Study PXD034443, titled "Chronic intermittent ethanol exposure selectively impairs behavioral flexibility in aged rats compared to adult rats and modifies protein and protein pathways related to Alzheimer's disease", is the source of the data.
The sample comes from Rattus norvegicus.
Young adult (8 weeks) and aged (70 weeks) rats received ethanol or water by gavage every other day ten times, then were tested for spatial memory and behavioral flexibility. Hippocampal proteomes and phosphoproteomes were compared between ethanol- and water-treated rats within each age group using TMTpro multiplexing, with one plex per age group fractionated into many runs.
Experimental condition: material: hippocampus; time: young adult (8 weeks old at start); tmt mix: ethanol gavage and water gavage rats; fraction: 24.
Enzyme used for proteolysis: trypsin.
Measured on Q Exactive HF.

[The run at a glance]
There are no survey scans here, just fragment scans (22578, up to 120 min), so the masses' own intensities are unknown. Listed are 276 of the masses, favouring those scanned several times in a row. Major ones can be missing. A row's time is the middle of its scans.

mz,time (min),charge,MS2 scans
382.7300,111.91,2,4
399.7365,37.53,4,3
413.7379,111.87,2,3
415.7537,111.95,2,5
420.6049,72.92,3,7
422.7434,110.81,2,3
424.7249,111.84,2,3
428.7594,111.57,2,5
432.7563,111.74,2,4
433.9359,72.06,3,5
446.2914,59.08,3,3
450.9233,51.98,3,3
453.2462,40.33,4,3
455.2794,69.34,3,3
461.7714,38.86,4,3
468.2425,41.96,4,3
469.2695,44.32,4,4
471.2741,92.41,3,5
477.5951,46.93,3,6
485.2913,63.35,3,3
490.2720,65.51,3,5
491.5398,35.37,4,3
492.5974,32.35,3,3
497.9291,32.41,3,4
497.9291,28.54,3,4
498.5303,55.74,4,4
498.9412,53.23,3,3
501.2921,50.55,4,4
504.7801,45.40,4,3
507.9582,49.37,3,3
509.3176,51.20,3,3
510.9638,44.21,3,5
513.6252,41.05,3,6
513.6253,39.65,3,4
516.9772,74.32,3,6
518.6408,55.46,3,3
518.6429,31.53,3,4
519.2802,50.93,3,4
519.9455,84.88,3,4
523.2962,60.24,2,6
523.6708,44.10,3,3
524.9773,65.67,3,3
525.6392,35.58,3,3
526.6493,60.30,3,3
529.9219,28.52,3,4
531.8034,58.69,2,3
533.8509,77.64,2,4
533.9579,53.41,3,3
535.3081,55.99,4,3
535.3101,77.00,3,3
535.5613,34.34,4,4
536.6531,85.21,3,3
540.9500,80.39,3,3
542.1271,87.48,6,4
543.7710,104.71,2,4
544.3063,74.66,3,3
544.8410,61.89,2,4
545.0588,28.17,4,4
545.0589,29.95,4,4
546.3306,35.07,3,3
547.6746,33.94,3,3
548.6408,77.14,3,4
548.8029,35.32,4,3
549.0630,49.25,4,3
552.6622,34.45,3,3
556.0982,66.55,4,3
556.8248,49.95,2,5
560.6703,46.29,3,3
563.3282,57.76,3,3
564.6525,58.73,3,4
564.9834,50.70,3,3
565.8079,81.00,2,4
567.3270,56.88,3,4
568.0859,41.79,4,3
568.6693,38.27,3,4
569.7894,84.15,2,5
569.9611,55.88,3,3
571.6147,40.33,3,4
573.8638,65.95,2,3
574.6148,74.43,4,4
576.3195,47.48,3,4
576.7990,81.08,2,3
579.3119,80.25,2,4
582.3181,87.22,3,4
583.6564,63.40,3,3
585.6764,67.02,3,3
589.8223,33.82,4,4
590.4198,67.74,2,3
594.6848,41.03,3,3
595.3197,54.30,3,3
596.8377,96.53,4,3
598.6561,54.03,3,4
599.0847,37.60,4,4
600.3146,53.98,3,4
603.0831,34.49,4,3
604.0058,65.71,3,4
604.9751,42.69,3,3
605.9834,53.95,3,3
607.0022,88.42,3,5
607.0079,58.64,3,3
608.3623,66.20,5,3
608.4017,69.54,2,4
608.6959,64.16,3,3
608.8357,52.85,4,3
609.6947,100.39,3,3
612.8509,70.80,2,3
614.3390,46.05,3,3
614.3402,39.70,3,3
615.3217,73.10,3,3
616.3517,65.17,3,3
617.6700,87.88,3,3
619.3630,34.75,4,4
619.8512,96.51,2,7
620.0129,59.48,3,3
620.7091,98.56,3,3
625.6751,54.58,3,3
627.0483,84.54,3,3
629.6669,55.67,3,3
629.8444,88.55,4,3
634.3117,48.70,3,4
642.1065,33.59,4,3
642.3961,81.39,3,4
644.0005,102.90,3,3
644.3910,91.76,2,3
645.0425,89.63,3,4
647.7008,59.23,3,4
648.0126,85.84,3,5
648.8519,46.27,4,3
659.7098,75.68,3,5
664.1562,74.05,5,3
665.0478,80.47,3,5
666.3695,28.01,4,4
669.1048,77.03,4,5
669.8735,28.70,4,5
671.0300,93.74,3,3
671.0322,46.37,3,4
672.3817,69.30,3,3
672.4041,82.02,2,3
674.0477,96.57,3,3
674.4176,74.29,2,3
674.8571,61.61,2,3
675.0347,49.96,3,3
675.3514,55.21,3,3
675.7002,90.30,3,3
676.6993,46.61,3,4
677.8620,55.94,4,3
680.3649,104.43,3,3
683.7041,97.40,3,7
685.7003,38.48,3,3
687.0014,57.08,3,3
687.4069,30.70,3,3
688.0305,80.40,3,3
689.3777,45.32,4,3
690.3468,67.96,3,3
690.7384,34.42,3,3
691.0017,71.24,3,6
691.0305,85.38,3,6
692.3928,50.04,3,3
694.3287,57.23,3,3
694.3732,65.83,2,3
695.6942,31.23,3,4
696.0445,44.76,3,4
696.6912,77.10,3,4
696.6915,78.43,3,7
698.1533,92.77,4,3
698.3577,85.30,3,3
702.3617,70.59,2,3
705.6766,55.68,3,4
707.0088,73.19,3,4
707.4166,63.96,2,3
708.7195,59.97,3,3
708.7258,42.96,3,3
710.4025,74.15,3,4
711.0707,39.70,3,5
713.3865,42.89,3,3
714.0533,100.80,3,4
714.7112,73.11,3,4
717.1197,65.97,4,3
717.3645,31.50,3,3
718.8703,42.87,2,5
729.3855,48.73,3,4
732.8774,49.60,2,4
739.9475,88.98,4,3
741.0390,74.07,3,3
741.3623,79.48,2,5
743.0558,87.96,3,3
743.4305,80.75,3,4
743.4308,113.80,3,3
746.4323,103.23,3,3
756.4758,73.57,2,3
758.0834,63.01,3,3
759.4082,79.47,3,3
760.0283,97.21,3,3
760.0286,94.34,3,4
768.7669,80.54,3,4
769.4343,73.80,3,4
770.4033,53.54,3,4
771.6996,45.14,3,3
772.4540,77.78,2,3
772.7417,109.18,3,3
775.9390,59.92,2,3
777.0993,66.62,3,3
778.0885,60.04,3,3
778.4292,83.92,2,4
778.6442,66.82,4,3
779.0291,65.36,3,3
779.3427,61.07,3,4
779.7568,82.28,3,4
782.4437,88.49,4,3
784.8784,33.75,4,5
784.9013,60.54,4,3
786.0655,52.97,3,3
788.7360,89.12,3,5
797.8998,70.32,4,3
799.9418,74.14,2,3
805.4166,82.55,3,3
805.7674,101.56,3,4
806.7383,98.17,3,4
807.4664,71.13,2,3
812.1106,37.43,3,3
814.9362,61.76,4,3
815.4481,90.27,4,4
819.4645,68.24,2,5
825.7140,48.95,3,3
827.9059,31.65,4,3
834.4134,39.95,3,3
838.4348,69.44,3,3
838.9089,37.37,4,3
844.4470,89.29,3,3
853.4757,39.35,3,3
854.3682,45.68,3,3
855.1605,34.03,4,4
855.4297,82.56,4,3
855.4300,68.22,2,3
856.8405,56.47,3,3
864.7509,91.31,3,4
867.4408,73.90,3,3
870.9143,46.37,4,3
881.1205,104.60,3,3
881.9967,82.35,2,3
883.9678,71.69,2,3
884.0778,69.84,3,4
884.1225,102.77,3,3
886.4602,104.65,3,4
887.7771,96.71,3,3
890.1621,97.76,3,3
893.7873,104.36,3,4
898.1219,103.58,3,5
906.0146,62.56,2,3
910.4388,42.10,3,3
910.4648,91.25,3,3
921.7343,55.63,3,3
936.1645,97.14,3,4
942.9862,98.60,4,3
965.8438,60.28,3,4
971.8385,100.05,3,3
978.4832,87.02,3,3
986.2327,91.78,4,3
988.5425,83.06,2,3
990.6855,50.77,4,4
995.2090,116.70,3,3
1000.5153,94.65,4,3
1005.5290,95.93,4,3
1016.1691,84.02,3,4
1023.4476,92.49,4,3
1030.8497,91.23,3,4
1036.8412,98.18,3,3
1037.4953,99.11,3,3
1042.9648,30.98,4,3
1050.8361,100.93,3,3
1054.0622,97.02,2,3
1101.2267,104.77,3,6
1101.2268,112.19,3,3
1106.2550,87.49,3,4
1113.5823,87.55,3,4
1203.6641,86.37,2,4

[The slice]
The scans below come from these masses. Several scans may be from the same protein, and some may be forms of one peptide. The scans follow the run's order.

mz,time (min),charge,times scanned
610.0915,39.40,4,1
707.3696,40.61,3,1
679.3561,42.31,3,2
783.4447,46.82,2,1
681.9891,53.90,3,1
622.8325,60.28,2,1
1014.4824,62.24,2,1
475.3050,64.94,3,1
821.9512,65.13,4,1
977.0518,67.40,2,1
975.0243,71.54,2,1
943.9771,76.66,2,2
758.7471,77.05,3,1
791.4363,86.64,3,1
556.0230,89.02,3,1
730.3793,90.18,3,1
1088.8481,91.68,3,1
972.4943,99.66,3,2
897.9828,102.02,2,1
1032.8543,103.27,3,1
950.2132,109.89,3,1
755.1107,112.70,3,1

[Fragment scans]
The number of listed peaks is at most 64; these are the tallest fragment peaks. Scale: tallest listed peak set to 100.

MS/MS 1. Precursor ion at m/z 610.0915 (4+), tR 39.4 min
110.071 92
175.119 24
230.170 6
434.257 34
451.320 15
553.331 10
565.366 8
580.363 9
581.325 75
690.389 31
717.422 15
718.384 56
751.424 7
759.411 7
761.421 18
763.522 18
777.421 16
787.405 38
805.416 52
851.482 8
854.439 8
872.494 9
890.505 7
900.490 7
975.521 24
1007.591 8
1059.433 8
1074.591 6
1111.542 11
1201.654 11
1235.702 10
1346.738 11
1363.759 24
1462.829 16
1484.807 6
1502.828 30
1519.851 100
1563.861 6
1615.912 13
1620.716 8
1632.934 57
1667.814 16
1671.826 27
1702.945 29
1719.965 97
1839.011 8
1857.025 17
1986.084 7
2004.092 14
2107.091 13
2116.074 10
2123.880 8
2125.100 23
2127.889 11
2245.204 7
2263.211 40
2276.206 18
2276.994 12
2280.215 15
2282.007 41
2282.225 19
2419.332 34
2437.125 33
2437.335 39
Candidate sequences: {"(tmtpro)-EFHSIGVQVEEDK(tmtpro)RR": "secure"}
Peaks accounted for:
- 110.071: immonium H
- 175.119: y1
- 434.257: b1
- 553.331: a2
- 581.325: b2
- 690.389: a3
- 718.384: b3
- 751.424: y10-H2O(2+)
- 763.522: y3
- 777.421: a4
- 787.405: b4-H2O
- 805.416: b4
- 851.482: y12-H2O(2+)
- 900.490: b5-H2O
- 975.521: b6
- 1007.591: y5
- 1074.591: b7
- 1235.702: y7
- 1346.738: y8-NH3
- 1363.759: y8
- 1462.829: y9
- 1502.828: y10-NH3
- 1519.851: y10
- 1615.912: y11-NH3
- 1632.934: y11
- 1702.945: y12-NH3
- 1719.965: y12
- 1839.011: y13-H2O
- 1857.025: y13
- 1986.084: y14-H2O
- 2004.092: y14
- 2245.204: b14-H2O
- 2437.335: precursor

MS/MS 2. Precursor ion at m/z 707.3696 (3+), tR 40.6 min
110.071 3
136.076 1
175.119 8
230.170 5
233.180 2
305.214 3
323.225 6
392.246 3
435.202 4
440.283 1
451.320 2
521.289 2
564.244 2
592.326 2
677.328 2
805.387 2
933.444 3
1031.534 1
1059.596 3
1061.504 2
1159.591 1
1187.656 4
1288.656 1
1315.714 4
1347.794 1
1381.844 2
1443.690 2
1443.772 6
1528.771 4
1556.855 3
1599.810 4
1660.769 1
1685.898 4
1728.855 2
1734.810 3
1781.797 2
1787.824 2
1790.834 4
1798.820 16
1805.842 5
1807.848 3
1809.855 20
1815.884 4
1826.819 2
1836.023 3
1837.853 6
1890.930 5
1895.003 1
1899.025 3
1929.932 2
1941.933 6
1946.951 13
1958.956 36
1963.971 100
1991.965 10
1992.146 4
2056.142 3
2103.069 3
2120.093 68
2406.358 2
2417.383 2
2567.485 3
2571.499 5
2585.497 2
Candidate sequences: unassigned

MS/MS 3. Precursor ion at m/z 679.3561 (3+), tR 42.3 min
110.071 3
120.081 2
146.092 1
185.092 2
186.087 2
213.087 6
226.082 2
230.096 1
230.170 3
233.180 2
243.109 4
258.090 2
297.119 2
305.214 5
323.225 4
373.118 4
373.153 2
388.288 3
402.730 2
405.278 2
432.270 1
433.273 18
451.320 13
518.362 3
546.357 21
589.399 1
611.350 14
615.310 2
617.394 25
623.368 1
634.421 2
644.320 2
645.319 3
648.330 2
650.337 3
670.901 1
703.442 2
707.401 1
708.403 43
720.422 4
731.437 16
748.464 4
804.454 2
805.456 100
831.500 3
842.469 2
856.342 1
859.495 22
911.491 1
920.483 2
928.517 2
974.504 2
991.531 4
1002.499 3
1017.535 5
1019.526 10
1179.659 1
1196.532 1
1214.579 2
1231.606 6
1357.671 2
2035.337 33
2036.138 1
Candidate sequences: {"(tmtpro)-QIANQC(cam)PDPPC(cam)K(tmtpro)": "secure"}
Peaks accounted for:
- 185.092: internal PD-CO
- 186.087: internal AN
- 213.087: internal PD
- 230.096: internal C(cam)P-CO
- 243.109: internal NQ
- 258.090: internal C(cam)P
- 305.214: tag ion
- 373.118: internal C(cam)PD
- 405.278: a1
- 433.273: b1
- 451.320: y1
- 518.362: a2
- 546.357: b2
- 589.399: a3
- 611.350: y2
- 617.394: b3
- 703.442: a4
- 708.403: y3
- 731.437: b4
- 805.456: y4
- 831.500: a5
- 842.469: b5-NH3
- 859.495: b5
- 920.483: y5
- 991.531: a6
- 1002.499: b6-NH3
- 1017.535: y6
- 1019.526: b6
- 1214.579: b8-NH3
- 1231.606: b8

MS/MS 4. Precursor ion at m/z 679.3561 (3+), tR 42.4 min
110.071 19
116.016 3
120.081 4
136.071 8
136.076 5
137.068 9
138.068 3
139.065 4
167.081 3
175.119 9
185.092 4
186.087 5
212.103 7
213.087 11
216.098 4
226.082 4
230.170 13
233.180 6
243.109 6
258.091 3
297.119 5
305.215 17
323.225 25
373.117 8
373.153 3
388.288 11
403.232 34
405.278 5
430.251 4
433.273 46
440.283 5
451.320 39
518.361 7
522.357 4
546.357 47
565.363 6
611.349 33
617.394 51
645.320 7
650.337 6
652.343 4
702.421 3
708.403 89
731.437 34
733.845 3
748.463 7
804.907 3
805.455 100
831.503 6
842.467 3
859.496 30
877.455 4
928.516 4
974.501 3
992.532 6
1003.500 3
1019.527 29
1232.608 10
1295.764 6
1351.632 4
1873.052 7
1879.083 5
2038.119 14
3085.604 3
The same precursor as scan 3 and at about the same time. Shared peaks include scan 3's b3, b4, b5, b6, y1, y2, y3 and y4.
Candidate sequences: {"(tmtpro)-QIANQC(cam)PDPPC(cam)K(tmtpro)": "secure"}
Peaks accounted for:
- 185.092: internal PD-CO
- 186.087: internal AN
- 213.087: internal PD
- 243.109: internal NQ
- 258.091: internal C(cam)P
- 305.215: tag ion
- 373.117: internal C(cam)PD
- 403.232: y4(2+)
- 405.278: a1
- 433.273: b1
- 451.320: y1
- 518.361: a2
- 546.357: b2
- 611.349: y2
- 617.394: b3
- 708.403: y3
- 731.437: b4
- 805.455: y4
- 831.503: a5
- 842.467: b5-NH3
- 859.496: b5
- 1019.527: b6

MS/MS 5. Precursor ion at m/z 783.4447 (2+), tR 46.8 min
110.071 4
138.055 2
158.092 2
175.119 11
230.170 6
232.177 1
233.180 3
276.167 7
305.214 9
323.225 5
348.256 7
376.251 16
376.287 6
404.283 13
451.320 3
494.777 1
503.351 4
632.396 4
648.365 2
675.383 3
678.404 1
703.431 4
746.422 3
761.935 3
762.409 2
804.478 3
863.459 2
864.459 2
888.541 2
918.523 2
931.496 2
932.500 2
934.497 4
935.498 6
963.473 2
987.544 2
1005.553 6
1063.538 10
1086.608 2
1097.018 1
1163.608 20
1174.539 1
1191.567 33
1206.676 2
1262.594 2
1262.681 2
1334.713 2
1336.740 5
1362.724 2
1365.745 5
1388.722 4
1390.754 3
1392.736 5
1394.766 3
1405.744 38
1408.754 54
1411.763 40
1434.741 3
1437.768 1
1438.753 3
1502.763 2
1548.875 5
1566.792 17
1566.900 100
Candidate sequences: {"(tmtpro)-VVEATNSVTSVR": "secure"}
Peaks accounted for:
- 158.092: y1-NH3
- 175.119: y1
- 305.214: tag ion
- 376.287: a1
- 404.283: b1
- 503.351: b2
- 632.396: b3
- 648.365: y6
- 703.431: b4
- 762.409: y7
- 804.478: b5
- 863.459: y8
- 918.523: b6
- 934.497: y9
- 987.544: b7-H2O
- 1005.553: b7
- 1063.538: y10
- 1086.608: b8-H2O

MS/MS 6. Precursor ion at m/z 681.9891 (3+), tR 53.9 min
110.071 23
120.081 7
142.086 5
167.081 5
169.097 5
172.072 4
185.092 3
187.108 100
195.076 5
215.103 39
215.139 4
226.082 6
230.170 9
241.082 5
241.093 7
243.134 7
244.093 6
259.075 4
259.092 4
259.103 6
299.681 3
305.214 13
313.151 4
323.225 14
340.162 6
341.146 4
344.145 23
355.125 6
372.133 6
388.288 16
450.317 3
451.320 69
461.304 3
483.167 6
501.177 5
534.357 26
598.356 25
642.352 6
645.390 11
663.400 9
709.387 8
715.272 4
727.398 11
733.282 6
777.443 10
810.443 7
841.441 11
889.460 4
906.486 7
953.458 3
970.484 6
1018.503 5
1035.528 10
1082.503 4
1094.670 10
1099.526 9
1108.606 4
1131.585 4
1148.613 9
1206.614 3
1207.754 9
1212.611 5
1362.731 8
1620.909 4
Candidate sequences: {"DVEMGNSVIEENEM(ox)K(tmtpro)": "secure"}
Peaks accounted for:
- 172.072: internal GN
- 187.108: a2
- 215.103: b2
- 215.139: internal IE-CO
- 226.082: internal EN-H2O
- 241.082: internal EE-H2O
- 241.093: internal GNS-H2O
- 243.134: internal IE
- 244.093: internal EN
- 259.092: internal EE
- 259.103: internal GNS
- 299.681: y2(2+)
- 305.214: tag ion
- 344.145: b3
- 451.320: y1
- 534.357: y2-CH4SO
- 598.356: y2
- 663.400: y3-CH4SO
- 709.387: y3-H2O
- 715.272: b7-H2O
- 727.398: y3
- 733.282: b7
- 777.443: y4-CH4SO
- 841.441: y4
- 906.486: y5-CH4SO
- 953.458: y5-NH3
- 970.484: y5
- 1035.528: y6-CH4SO
- 1082.503: y6-NH3
- 1099.526: y6
- 1148.613: y7-CH4SO
- 1212.611: y7

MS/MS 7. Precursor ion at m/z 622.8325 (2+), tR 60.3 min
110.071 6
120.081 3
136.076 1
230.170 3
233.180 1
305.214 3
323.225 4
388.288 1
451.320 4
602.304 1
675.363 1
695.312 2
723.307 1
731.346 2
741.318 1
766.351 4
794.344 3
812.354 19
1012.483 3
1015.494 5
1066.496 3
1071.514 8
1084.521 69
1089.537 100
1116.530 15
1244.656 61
Candidate sequences: not identified

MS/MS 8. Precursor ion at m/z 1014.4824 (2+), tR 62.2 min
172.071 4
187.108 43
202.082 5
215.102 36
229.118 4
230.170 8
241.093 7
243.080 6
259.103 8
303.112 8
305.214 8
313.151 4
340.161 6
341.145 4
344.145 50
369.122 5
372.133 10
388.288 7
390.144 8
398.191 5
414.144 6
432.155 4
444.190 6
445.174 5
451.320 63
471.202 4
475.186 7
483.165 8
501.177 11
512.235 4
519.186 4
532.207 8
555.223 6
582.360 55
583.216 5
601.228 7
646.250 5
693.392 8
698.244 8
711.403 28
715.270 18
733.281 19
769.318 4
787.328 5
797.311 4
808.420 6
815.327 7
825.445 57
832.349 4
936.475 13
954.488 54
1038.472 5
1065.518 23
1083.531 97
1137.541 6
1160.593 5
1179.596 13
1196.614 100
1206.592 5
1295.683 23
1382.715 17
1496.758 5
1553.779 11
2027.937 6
Relative to scan 6, the neutral mass is about 16.00 Da lighter. Recurring here: that scan's b2, b3, b7 and y1. Shifted by that mass: scan 6's y2 to 582.360, y3 to 711.403, y4 to 825.445, y5 to 954.488, y6 to 1083.531.
Candidate sequences: {"DVEMGNSVIEENEMK(tmtpro)": "secure"}
Peaks accounted for:
- 172.071: internal GN
- 187.108: a2
- 202.082: internal NS
- 215.102: b2
- 229.118: internal VE
- 241.093: internal GNS-H2O
- 259.103: internal GNS
- 303.112: internal MGN
- 305.214: tag ion
- 344.145: b3
- 390.144: internal MGNS
- 432.155: internal EMGN
- 451.320: y1
- 475.186: b4
- 532.207: b5
- 582.360: y2
- 646.250: b6
- 693.392: y3-H2O
- 711.403: y3
- 715.270: b7-H2O
- 733.281: b7
- 808.420: y4-NH3
- 815.327: b8-NH3
- 825.445: y4
- 832.349: b8
- 936.475: y5-H2O
- 954.488: y5
- 1065.518: y6-H2O
- 1083.531: y6
- 1179.596: y7-NH3
- 1196.614: y7
- 1295.683: y8
- 1382.715: y9
- 1496.758: y10
- 1553.779: y11

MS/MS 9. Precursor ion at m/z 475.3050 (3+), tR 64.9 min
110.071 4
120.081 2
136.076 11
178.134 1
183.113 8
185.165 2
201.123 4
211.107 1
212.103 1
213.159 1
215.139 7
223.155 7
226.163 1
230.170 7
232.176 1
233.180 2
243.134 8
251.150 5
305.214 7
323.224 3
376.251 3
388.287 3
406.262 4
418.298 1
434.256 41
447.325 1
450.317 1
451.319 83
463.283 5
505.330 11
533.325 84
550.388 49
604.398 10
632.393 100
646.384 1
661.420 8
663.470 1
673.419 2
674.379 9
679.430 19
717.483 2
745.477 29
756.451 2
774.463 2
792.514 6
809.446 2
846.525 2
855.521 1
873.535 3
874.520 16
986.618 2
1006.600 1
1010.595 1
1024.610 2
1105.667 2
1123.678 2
Candidate sequences: {"(tmtpro)-EVVLEVK(tmtpro)": "secure"}
Peaks accounted for:
- 185.165: internal VL-CO
- 213.159: internal VL
- 215.139: internal LE-CO
- 226.163: y1(2+)
- 243.134: internal LE
- 305.214: tag ion
- 406.262: a1
- 434.256: b1
- 451.319: y1
- 505.330: a2
- 533.325: b2
- 550.388: y2
- 604.398: a3
- 632.393: b3
- 661.420: y3-H2O
- 679.430: y3
- 717.483: a4
- 745.477: b4
- 792.514: y4
- 846.525: a5
- 874.520: b5

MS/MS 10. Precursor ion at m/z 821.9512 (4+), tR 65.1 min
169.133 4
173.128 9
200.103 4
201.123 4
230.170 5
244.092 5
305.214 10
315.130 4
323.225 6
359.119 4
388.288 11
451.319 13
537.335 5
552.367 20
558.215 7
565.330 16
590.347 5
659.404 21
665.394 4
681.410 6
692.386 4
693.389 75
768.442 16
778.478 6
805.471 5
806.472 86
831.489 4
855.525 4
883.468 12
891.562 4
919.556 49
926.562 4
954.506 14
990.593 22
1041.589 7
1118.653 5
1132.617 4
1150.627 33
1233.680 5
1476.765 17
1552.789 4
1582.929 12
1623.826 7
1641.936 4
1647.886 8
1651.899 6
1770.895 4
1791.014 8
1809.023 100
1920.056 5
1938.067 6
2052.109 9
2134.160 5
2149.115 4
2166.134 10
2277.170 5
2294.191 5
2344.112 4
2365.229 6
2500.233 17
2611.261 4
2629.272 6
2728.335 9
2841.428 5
Candidate sequences: {"(tmtpro)-PYQLIAQDNEPEK(tmtpro)PVADSETK(tmtpro)": "secure"}
Peaks accounted for:
- 200.103: internal AQ
- 244.092: internal QD
- 305.214: tag ion
- 315.130: internal AQD
- 359.119: internal DNE
- 451.319: y1
- 537.335: a2
- 552.367: y2
- 565.330: b2
- 659.404: internal PEK(tmtpro)
- 665.394: a3
- 681.410: y3
- 693.389: b3
- 768.442: y4
- 778.478: a4
- 806.472: b4
- 855.525: internal PEK(tmtpro)PV
- 883.468: y5
- 891.562: a5
- 919.556: b5
- 926.562: internal PEK(tmtpro)PVA
- 954.506: y6
- 990.593: b6
- 1118.653: b7
- 1132.617: y8-H2O
- 1150.627: y8
- 1233.680: b8
- 1476.765: b10
- 1582.929: y9
- 1791.014: y11-H2O
- 1809.023: y11
- 1920.056: y12-H2O
- 1938.067: y12
- 2052.109: y13
- 2149.115: y14-H2O
- 2277.170: y15-H2O

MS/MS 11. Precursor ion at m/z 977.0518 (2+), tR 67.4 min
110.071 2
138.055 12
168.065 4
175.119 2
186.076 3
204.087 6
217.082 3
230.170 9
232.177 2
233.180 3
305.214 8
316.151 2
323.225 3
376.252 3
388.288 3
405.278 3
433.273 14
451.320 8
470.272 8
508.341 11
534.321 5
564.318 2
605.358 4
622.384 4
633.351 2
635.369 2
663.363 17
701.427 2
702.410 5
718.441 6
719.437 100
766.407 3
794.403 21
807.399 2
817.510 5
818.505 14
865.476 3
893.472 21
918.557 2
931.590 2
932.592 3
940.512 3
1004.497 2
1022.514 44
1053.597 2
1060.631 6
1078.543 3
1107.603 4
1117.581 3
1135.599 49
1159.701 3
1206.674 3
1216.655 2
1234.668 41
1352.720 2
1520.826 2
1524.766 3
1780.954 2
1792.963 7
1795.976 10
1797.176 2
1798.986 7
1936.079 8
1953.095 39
Candidate sequences: {"(tmtpro)-QTEMVELVPNGK(tmtpro)": "secure"}
Peaks accounted for:
- 305.214: tag ion
- 405.278: a1
- 433.273: b1
- 451.320: y1
- 508.341: y2
- 534.321: b2
- 605.358: y3-NH3
- 622.384: y3
- 635.369: a3
- 663.363: b3
- 701.427: y4-H2O
- 702.410: y4-NH3
- 719.437: y4
- 766.407: a4
- 794.403: b4
- 818.505: y5
- 865.476: a5
- 893.472: b5
- 931.590: y6
- 932.592: y6 13C
- 1004.497: b6-H2O
- 1022.514: b6
- 1060.631: y7
- 1107.603: a7
- 1117.581: b7-H2O
- 1135.599: b7
- 1159.701: y8
- 1206.674: a8
- 1216.655: b8-H2O
- 1234.668: b8
- 1520.826: y11
- 1953.095: precursor

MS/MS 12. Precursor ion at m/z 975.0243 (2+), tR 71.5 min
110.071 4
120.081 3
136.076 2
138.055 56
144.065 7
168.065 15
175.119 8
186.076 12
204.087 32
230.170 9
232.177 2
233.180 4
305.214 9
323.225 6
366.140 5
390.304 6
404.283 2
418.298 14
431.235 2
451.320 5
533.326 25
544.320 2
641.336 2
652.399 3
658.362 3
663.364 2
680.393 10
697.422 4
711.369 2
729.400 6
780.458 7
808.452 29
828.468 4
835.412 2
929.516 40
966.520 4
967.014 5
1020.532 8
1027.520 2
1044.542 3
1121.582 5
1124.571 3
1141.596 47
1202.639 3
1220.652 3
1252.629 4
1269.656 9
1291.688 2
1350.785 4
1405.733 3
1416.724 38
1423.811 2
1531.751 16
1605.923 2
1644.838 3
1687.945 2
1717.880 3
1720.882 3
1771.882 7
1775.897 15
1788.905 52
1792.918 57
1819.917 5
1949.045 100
Candidate sequences: {"(tmtpro)-LDFQPDTVANIQQR": "secure"}
Peaks accounted for:
- 120.081: immonium F
- 175.119: y1
- 305.214: tag ion
- 390.304: a1
- 418.298: b1
- 431.235: y3
- 533.326: b2
- 544.320: y4
- 641.336: y5-NH3
- 652.399: a3
- 658.362: y5
- 680.393: b3
- 729.400: y6
- 780.458: a4
- 808.452: b4
- 828.468: y7
- 929.516: y8
- 966.520: precursor-NH3(2+)
- 967.014: precursor-NH3(2+) 13C
- 1020.532: b6
- 1027.520: y9-NH3
- 1044.542: y9
- 1121.582: b7
- 1124.571: y10-NH3
- 1141.596: y10
- 1202.639: b8-H2O
- 1220.652: b8
- 1252.629: y11-NH3
- 1269.656: y11
- 1291.688: b9
- 1405.733: b10
- 1416.724: y12
- 1531.751: y13
- 1949.045: precursor

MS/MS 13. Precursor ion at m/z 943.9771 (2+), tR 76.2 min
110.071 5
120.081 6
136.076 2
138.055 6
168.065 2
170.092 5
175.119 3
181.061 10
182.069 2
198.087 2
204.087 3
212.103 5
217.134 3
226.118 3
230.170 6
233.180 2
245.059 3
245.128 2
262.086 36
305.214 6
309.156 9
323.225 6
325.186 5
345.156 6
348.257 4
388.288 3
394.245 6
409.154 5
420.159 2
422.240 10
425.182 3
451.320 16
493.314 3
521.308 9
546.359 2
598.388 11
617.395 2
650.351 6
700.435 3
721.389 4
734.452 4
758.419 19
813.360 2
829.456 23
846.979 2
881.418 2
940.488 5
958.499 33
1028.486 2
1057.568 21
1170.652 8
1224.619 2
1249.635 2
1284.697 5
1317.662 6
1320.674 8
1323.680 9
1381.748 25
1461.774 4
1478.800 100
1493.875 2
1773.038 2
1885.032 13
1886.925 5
Candidate sequences: {"NM(ox)FPPNLVEAC(cam)FK(tmtpro)": "secure"}
Peaks accounted for:
- 120.081: immonium F
- 198.087: b2-CH4SO
- 212.103: internal PN
- 217.134: internal FP-CO
- 245.059: b2-NH3
- 245.128: internal FP
- 262.086: b2
- 305.214: tag ion
- 309.156: internal PPN
- 325.186: internal PNL
- 345.156: b3-CH4SO
- 409.154: b3
- 422.240: internal PPNL
- 451.320: y1
- 521.308: internal PPNLV
- 598.388: y2
- 650.351: internal PPNLVE
- 758.419: y3
- 813.360: b7-NH3
- 829.456: y4
- 940.488: y5-H2O
- 958.499: y5
- 1057.568: y6
- 1170.652: y7
- 1284.697: y8
- 1381.748: y9
- 1461.774: y10-NH3
- 1478.800: y10

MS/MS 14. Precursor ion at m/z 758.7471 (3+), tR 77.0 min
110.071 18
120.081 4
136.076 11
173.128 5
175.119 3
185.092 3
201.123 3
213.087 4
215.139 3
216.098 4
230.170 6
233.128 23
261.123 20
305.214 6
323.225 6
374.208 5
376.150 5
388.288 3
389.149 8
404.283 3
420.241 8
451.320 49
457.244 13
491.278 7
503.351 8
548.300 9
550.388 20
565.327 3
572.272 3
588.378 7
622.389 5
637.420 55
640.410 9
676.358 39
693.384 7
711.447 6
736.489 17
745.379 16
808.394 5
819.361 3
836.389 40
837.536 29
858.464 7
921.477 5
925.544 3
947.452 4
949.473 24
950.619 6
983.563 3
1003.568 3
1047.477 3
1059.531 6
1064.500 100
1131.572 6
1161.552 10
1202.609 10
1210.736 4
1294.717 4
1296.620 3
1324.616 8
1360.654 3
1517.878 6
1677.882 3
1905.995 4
Candidate sequences: {"(tmtpro)-DAGQC(cam)IDPYITVSVK(tmtpro)": "secure"}
Peaks accounted for:
- 136.076: immonium Y
- 173.128: internal TV-CO
- 185.092: internal DP-CO
- 201.123: internal TV
- 213.087: internal DP
- 215.139: internal IT
- 233.128: internal PY-CO
- 261.123: internal PY
- 305.214: tag ion
- 374.208: internal PYI
- 376.150: internal DPY
- 389.149: internal C(cam)ID
- 420.241: b1
- 451.320: y1
- 491.278: b2
- 548.300: b3
- 550.388: y2
- 637.420: y3
- 676.358: b4
- 736.489: y4
- 808.394: a5
- 819.361: b5-NH3
- 836.389: b5
- 837.536: y5
- 921.477: a6
- 949.473: b6
- 950.619: y6
- 1047.477: b7-NH3
- 1064.500: b7
- 1161.552: b8
- 1210.736: y8
- 1296.620: a9
- 1324.616: b9

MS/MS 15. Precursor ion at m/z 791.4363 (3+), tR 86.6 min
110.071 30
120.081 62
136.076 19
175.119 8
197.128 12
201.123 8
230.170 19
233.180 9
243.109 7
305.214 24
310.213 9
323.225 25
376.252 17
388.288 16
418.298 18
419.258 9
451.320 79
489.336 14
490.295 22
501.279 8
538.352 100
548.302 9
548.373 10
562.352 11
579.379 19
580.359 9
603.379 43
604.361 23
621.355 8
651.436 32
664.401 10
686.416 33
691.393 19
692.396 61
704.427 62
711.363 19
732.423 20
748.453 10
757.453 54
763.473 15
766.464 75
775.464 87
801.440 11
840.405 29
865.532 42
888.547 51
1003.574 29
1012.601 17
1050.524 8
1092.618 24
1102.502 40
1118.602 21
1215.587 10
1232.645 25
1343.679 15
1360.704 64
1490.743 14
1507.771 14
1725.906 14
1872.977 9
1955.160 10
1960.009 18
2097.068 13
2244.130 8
Candidate sequences: {"(tmtpro)-NALTALDDNQFVDISK(tmtpro)": "secure"}
Peaks accounted for:
- 120.081: immonium F
- 201.123: internal IS
- 243.109: internal NQ
- 305.214: tag ion
- 419.258: b1
- 451.320: y1
- 490.295: b2
- 538.352: y2
- 603.379: b3
- 651.436: y3
- 686.416: b4-H2O
- 704.427: b4
- 748.453: y4-H2O
- 757.453: b5-H2O
- 766.464: y4
- 775.464: b5
- 865.532: y5
- 888.547: b6
- 1003.574: b7
- 1012.601: y6
- 1118.602: b8
- 1232.645: b9
- 1343.679: b10-NH3
- 1360.704: b10
- 1490.743: b11-NH3
- 1507.771: b11

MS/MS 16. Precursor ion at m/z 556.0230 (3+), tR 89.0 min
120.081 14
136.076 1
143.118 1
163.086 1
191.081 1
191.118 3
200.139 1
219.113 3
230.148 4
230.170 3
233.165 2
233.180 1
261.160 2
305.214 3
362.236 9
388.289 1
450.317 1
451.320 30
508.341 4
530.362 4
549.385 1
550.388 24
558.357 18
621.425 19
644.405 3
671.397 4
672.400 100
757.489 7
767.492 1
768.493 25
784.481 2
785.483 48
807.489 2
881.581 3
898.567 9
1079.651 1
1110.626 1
Candidate sequences: {"(tmtpro)-GPVNIIFAVK(tmtpro)": "secure"}
Peaks accounted for:
- 120.081: immonium F
- 191.118: internal FA-CO
- 219.113: internal FA
- 233.165: internal IF-CO
- 261.160: internal IF
- 305.214: tag ion
- 362.236: b1
- 451.320: y1
- 530.362: a3
- 550.388: y2
- 558.357: b3
- 621.425: y3
- 644.405: y9-NH3(2+)
- 672.400: b4
- 757.489: a5
- 768.493: y4
- 785.483: b5
- 881.581: y5
- 898.567: b6

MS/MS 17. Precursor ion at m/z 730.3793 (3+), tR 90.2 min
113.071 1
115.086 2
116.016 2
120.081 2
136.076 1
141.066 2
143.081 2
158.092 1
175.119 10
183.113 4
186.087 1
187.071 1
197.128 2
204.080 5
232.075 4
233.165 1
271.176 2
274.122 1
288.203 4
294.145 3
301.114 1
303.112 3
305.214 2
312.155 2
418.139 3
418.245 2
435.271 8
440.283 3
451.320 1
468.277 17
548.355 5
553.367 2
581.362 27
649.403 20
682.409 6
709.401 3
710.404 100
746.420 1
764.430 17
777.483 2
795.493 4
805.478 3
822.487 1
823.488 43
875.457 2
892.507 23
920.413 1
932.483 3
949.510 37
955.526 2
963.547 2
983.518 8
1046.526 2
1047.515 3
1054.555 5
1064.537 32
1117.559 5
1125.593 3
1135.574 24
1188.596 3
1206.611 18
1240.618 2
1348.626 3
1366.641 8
Candidate sequences: {"(tmtpro)-YLEIC(cam)AADGQDTLFLR": "secure"}
Peaks accounted for:
- 115.086: internal AA-CO
- 120.081: immonium F
- 136.076: immonium Y
- 143.081: internal AA
- 158.092: y1-NH3
- 175.119: y1
- 186.087: internal GQ
- 187.071: internal AD
- 204.080: internal C(cam)A-CO
- 232.075: internal C(cam)A
- 271.176: y2-NH3
- 274.122: internal IC(cam)
- 288.203: y2
- 301.114: internal DGQ
- 303.112: internal C(cam)AA
- 305.214: tag ion
- 418.139: internal C(cam)AAD
- 418.245: y3-NH3
- 435.271: y3
- 440.283: a1
- 468.277: b1
- 548.355: y4
- 553.367: a2
- 581.362: b2
- 649.403: y5
- 682.409: a3
- 710.404: b3
- 746.420: y6-H2O
- 764.430: y6
- 795.493: a4
- 805.478: b4-H2O
- 823.488: b4
- 875.457: y7-NH3
- 932.483: y8-NH3
- 949.510: y8
- 955.526: a5
- 983.518: b5
- 1046.526: y9-H2O
- 1047.515: y9-NH3
- 1054.555: b6
- 1064.537: y9
- 1117.559: y10-H2O
- 1125.593: b7
- 1135.574: y10
- 1188.596: y11-H2O
- 1206.611: y11
- 1240.618: b8
- 1348.626: y12-H2O
- 1366.641: y12

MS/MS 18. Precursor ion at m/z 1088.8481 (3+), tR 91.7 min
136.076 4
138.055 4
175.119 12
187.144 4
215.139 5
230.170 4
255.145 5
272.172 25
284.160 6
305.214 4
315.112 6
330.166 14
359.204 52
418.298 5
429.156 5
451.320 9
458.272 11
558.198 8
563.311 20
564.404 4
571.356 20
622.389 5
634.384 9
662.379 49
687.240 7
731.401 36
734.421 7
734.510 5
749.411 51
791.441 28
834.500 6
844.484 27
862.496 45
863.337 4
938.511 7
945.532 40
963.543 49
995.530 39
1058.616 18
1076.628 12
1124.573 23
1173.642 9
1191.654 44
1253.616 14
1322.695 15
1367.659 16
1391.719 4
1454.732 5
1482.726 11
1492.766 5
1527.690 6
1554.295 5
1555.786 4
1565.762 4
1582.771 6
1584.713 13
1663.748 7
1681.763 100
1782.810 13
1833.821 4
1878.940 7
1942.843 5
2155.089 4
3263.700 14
Candidate sequences: {"(tmtpro)-GSNVSLTLDMC(cam)TPGC(cam)NEEGFGYLVSPR": "secure"}
Peaks accounted for:
- 136.076: immonium Y
- 175.119: y1
- 187.144: internal LT-CO
- 215.139: internal LT
- 255.145: y2-NH3
- 272.172: y2
- 284.160: internal VSP
- 305.214: tag ion
- 315.112: internal PGC(cam)
- 330.166: internal TLD
- 359.204: y3
- 429.156: internal PGC(cam)N
- 458.272: y4
- 558.198: internal PGC(cam)NE
- 563.311: b3
- 571.356: y5
- 634.384: a4
- 662.379: b4
- 687.240: internal PGC(cam)NEE
- 731.401: b5-H2O
- 734.421: y6
- 749.411: b5
- 791.441: y7
- 834.500: a6
- 844.484: b6-H2O
- 862.496: b6
- 938.511: y8
- 945.532: b7-H2O
- 963.543: b7
- 995.530: y9
- 1058.616: b8-H2O
- 1076.628: b8
- 1124.573: y10
- 1173.642: b9-H2O
- 1191.654: b9
- 1253.616: y11
- 1322.695: b10
- 1367.659: y12
- 1454.732: a11
- 1482.726: b11
- 1527.690: y13
- 1565.762: b12-H2O
- 1584.713: y14
- 1663.748: y15-H2O
- 1681.763: y15
- 1782.810: y16
- 1942.843: y17

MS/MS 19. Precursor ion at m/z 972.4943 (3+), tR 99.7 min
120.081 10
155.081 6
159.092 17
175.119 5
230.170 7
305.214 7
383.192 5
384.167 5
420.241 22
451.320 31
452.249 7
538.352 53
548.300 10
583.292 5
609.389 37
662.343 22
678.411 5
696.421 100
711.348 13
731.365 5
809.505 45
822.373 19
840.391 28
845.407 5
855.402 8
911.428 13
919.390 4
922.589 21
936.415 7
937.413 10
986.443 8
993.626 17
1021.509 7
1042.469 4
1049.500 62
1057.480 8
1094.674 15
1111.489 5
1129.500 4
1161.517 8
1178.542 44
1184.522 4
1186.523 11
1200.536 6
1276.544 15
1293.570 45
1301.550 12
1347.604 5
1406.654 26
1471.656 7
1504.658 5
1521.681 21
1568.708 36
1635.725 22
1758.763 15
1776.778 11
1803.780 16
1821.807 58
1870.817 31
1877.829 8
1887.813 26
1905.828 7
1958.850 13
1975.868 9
Candidate sequences: {"(tmtpro)-N(deam)GANC(cam)NLEDLDNWTALISASK(tmtpro)": "secure"}
Peaks accounted for:
- 159.092: immonium W
- 305.214: tag ion
- 420.241: b1
- 451.320: y1
- 538.352: y2
- 548.300: b3
- 609.389: y3
- 662.343: b4
- 678.411: y4-H2O
- 696.421: y4
- 809.505: y5
- 822.373: b5
- 919.390: b6-NH3
- 922.589: y6
- 936.415: b6
- 993.626: y7
- 1021.509: a7
- 1049.500: b7
- 1094.674: y8
- 1161.517: b8-NH3
- 1178.542: b8
- 1276.544: b9-NH3
- 1293.570: b9
- 1406.654: b10
- 1504.658: b11-NH3
- 1521.681: b11
- 1635.725: b12
- 1803.780: b13-H2O
- 1821.807: b13
- 1905.828: b14-NH3
- 1975.868: b15-H2O

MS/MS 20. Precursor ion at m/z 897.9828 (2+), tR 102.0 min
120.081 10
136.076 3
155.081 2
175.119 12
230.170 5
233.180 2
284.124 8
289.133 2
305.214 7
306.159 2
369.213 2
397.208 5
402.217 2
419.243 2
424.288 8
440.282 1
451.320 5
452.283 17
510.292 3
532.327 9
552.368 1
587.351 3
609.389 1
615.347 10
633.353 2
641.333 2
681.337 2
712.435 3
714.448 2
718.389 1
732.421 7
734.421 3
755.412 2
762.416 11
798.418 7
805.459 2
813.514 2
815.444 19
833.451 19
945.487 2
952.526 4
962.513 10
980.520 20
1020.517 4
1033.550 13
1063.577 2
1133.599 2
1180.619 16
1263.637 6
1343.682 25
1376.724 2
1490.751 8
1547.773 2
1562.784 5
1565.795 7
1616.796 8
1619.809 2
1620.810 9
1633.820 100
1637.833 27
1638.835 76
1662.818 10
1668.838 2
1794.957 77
Candidate sequences: {"(tmtpro)-FYFAFPGEILMR": "secure"}
Peaks accounted for:
- 120.081: immonium F
- 136.076: immonium Y
- 175.119: y1
- 284.124: internal PGE
- 289.133: y2-NH3
- 305.214: tag ion
- 306.159: y2
- 397.208: internal PGEI
- 402.217: y3-NH3
- 419.243: y3
- 424.288: a1
- 452.283: b1
- 510.292: internal PGEIL
- 532.327: y4
- 587.351: a2
- 615.347: b2
- 641.333: internal PGEILM
- 718.389: y6
- 734.421: a3
- 762.416: b3
- 798.418: y7-NH3
- 805.459: a4
- 815.444: y7
- 833.451: b4
- 945.487: y8-NH3
- 952.526: a5
- 962.513: y8
- 980.520: b5
- 1033.550: y9
- 1180.619: y10
- 1263.637: b8
- 1343.682: y11
- 1376.724: b9
- 1794.957: precursor

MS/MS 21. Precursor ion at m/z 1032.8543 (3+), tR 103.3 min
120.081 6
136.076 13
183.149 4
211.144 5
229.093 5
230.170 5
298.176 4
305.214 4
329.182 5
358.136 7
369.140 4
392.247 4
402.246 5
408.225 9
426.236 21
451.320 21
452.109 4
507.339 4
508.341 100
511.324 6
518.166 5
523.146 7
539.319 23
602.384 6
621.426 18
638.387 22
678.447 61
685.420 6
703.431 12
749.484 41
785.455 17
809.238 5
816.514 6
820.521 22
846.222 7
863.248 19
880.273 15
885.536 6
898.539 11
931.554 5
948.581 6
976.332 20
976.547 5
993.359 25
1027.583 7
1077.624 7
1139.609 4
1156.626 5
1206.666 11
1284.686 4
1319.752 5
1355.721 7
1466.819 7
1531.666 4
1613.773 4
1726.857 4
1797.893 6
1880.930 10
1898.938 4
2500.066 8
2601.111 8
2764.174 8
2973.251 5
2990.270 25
Candidate sequences: {"NNEC(cam)C(cam)MAIPLSQIVFIEEQAAGIGK(tmtpro)": "secure"}
Peaks accounted for:
- 120.081: immonium F
- 183.149: internal IP-CO
- 211.144: internal IP
- 229.093: b2
- 298.176: internal PLS
- 305.214: tag ion
- 329.182: internal LSQ
- 358.136: b3
- 426.236: internal PLSQ
- 451.320: y1
- 452.109: internal C(cam)C(cam)M
- 508.341: y2
- 518.166: b4
- 523.146: internal C(cam)C(cam)MA
- 539.319: y8(2+)
- 621.426: y3
- 638.387: internal PLSQIV
- 678.447: y4
- 749.484: y5
- 809.238: b6
- 820.521: y6
- 863.248: b7-NH3
- 880.273: b7
- 931.554: y7-NH3
- 948.581: y7
- 976.332: b8-NH3
- 993.359: b8
- 1077.624: y8
- 1206.666: y9
- 1319.752: y10
- 1466.819: y11
- 1531.666: b13

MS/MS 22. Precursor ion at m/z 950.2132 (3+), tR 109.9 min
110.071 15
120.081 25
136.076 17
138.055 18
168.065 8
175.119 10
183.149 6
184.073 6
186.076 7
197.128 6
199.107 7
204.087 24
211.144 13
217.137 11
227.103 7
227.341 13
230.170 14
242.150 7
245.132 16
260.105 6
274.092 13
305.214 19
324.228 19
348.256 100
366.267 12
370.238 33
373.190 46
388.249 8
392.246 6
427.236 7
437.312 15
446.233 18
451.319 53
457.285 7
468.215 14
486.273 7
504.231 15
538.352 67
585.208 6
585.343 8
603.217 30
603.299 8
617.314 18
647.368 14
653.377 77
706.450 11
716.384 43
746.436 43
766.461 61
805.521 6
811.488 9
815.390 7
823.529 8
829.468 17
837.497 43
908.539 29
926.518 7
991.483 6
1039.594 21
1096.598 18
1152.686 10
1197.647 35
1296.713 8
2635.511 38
Candidate sequences: {"MLQMLVLPLIISSLVTGMAALDSK(tmtpro)": "secure"}
Peaks accounted for:
- 183.149: internal LP-CO
- 211.144: internal LP
- 217.137: a2
- 242.150: internal LQ
- 245.132: b2
- 260.105: internal QM
- 305.214: tag ion
- 324.228: internal LPL
- 373.190: b3
- 437.312: internal LPLI
- 451.319: y1
- 457.285: internal MLVL
- 486.273: internal LQML
- 504.231: b4
- 538.352: y2
- 617.314: b5
- 653.377: y3
- 716.384: b6
- 766.461: y4
- 829.468: b7
- 837.497: y5
- 908.539: y6
- 926.518: b8
- 1039.594: b9
- 1096.598: y8
- 1152.686: b10
- 1197.647: y9
- 1296.713: y10

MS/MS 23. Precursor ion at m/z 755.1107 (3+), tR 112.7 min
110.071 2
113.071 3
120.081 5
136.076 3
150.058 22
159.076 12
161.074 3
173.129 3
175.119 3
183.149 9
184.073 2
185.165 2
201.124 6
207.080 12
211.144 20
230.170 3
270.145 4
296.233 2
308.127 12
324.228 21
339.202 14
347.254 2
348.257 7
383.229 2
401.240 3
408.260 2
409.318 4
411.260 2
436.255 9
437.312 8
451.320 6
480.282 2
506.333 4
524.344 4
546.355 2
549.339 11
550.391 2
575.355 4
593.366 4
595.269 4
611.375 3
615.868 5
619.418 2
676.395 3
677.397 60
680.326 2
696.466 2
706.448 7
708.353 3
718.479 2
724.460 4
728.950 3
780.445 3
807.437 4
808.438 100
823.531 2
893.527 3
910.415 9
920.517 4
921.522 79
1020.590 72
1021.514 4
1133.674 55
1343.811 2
Candidate sequences: {"(tmtpro)-MLQMLVLPLIISSLVTGM": "secure"}
Peaks accounted for:
- 150.058: y1
- 159.076: internal TG
- 173.129: internal IS-CO
- 183.149: internal LP-CO
- 201.124: internal IS
- 207.080: y2
- 211.144: internal LP
- 308.127: y3
- 324.228: internal LPL
- 401.240: internal IISS
- 408.260: a1
- 436.255: b1
- 437.312: internal LPLI
- 524.344: internal PLIIS
- 549.339: b2
- 611.375: internal PLIISS
- 677.397: b3
- 780.445: a4
- 808.438: b4
- 893.527: a5
- 920.517: y9
- 921.522: b5
- 1020.590: b6
- 1133.674: b7
- 1343.811: b9

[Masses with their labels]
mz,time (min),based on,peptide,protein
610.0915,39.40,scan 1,(tmtpro)-EFHSIGVQVEEDK(tmtpro)RR,Dlgap3
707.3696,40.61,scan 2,unassigned,-
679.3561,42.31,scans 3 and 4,(tmtpro)-QIANQC(cam)PDPPC(cam)K(tmtpro),Ctnna3
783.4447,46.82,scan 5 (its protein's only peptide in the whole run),(tmtpro)-VVEATNSVTSVR,Atrx (rests on one peptide)
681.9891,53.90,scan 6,DVEMGNSVIEENEM(ox)K(tmtpro),Slc1a3
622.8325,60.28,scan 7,unassigned,-
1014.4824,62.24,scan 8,DVEMGNSVIEENEMK(tmtpro),Slc1a3
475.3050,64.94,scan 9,(tmtpro)-EVVLEVK(tmtpro),Snta1
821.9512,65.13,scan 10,(tmtpro)-PYQLIAQDNEPEK(tmtpro)PVADSETK(tmtpro),Slc1a3
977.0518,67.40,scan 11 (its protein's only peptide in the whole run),(tmtpro)-QTEMVELVPNGK(tmtpro),Slc38a3 (rests on one peptide)
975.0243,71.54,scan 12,(tmtpro)-LDFQPDTVANIQQR,KIAA1549 homolog (D3Z9D0)
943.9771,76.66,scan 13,NM(ox)FPPNLVEAC(cam)FK(tmtpro),Slc1a3 (or a close relative)
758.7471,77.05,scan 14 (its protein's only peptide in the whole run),(tmtpro)-DAGQC(cam)IDPYITVSVK(tmtpro),Aida (rests on one peptide)
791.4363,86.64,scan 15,(tmtpro)-NALTALDDNQFVDISK(tmtpro),Ctnna3
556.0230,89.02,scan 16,(tmtpro)-GPVNIIFAVK(tmtpro),KIAA1549 homolog (D3Z9D0)
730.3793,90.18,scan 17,(tmtpro)-YLEIC(cam)AADGQDTLFLR,Snta1
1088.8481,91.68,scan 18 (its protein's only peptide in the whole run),(tmtpro)-GSNVSLTLDMC(cam)TPGC(cam)NEEGFGYLVSPR,Ptpn5 (rests on one peptide)
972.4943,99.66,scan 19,(tmtpro)-N(deam)GANC(cam)NLEDLDNWTALISASK(tmtpro),Kidins220
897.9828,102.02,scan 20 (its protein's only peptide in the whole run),(tmtpro)-FYFAFPGEILMR,Slc1a1 (rests on one peptide)
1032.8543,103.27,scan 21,NNEC(cam)C(cam)MAIPLSQIVFIEEQAAGIGK(tmtpro),Vps36
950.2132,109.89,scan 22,MLQMLVLPLIISSLVTGMAALDSK(tmtpro),Slc1a3
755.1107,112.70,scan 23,(tmtpro)-MLQMLVLPLIISSLVTGM,Slc1a3

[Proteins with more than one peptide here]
- Scans 3, 4 and 15: 2 peptides of Catenin alpha 3 (Ctnna3, A0A0G2JX81). These scans cover residues 615-630 and 770-781 of its 914 residues.
- Scans 6, 8, 10, 13, 22 and 23: 5 peptides of Excitatory amino acid transporter 1 (Slc1a3, P24942). These scans cover residues 91-114, 176-188, 506-520 and 522-542 of its 543 residues. 1 of the peptides could also come from a close relative.
- Scans 9 and 17: 2 peptides of Alpha-1-syntrophin (Snta1, A0A8J8Y1B9). These scans cover residues 155-161 and 229-244 of its 502 residues.
- Scans 12 and 16: 2 peptides of KIAA1549 homolog (Kiaa1549, D3Z9D0). These scans cover residues 1094-1103 and 1315-1328 of its 1937 residues.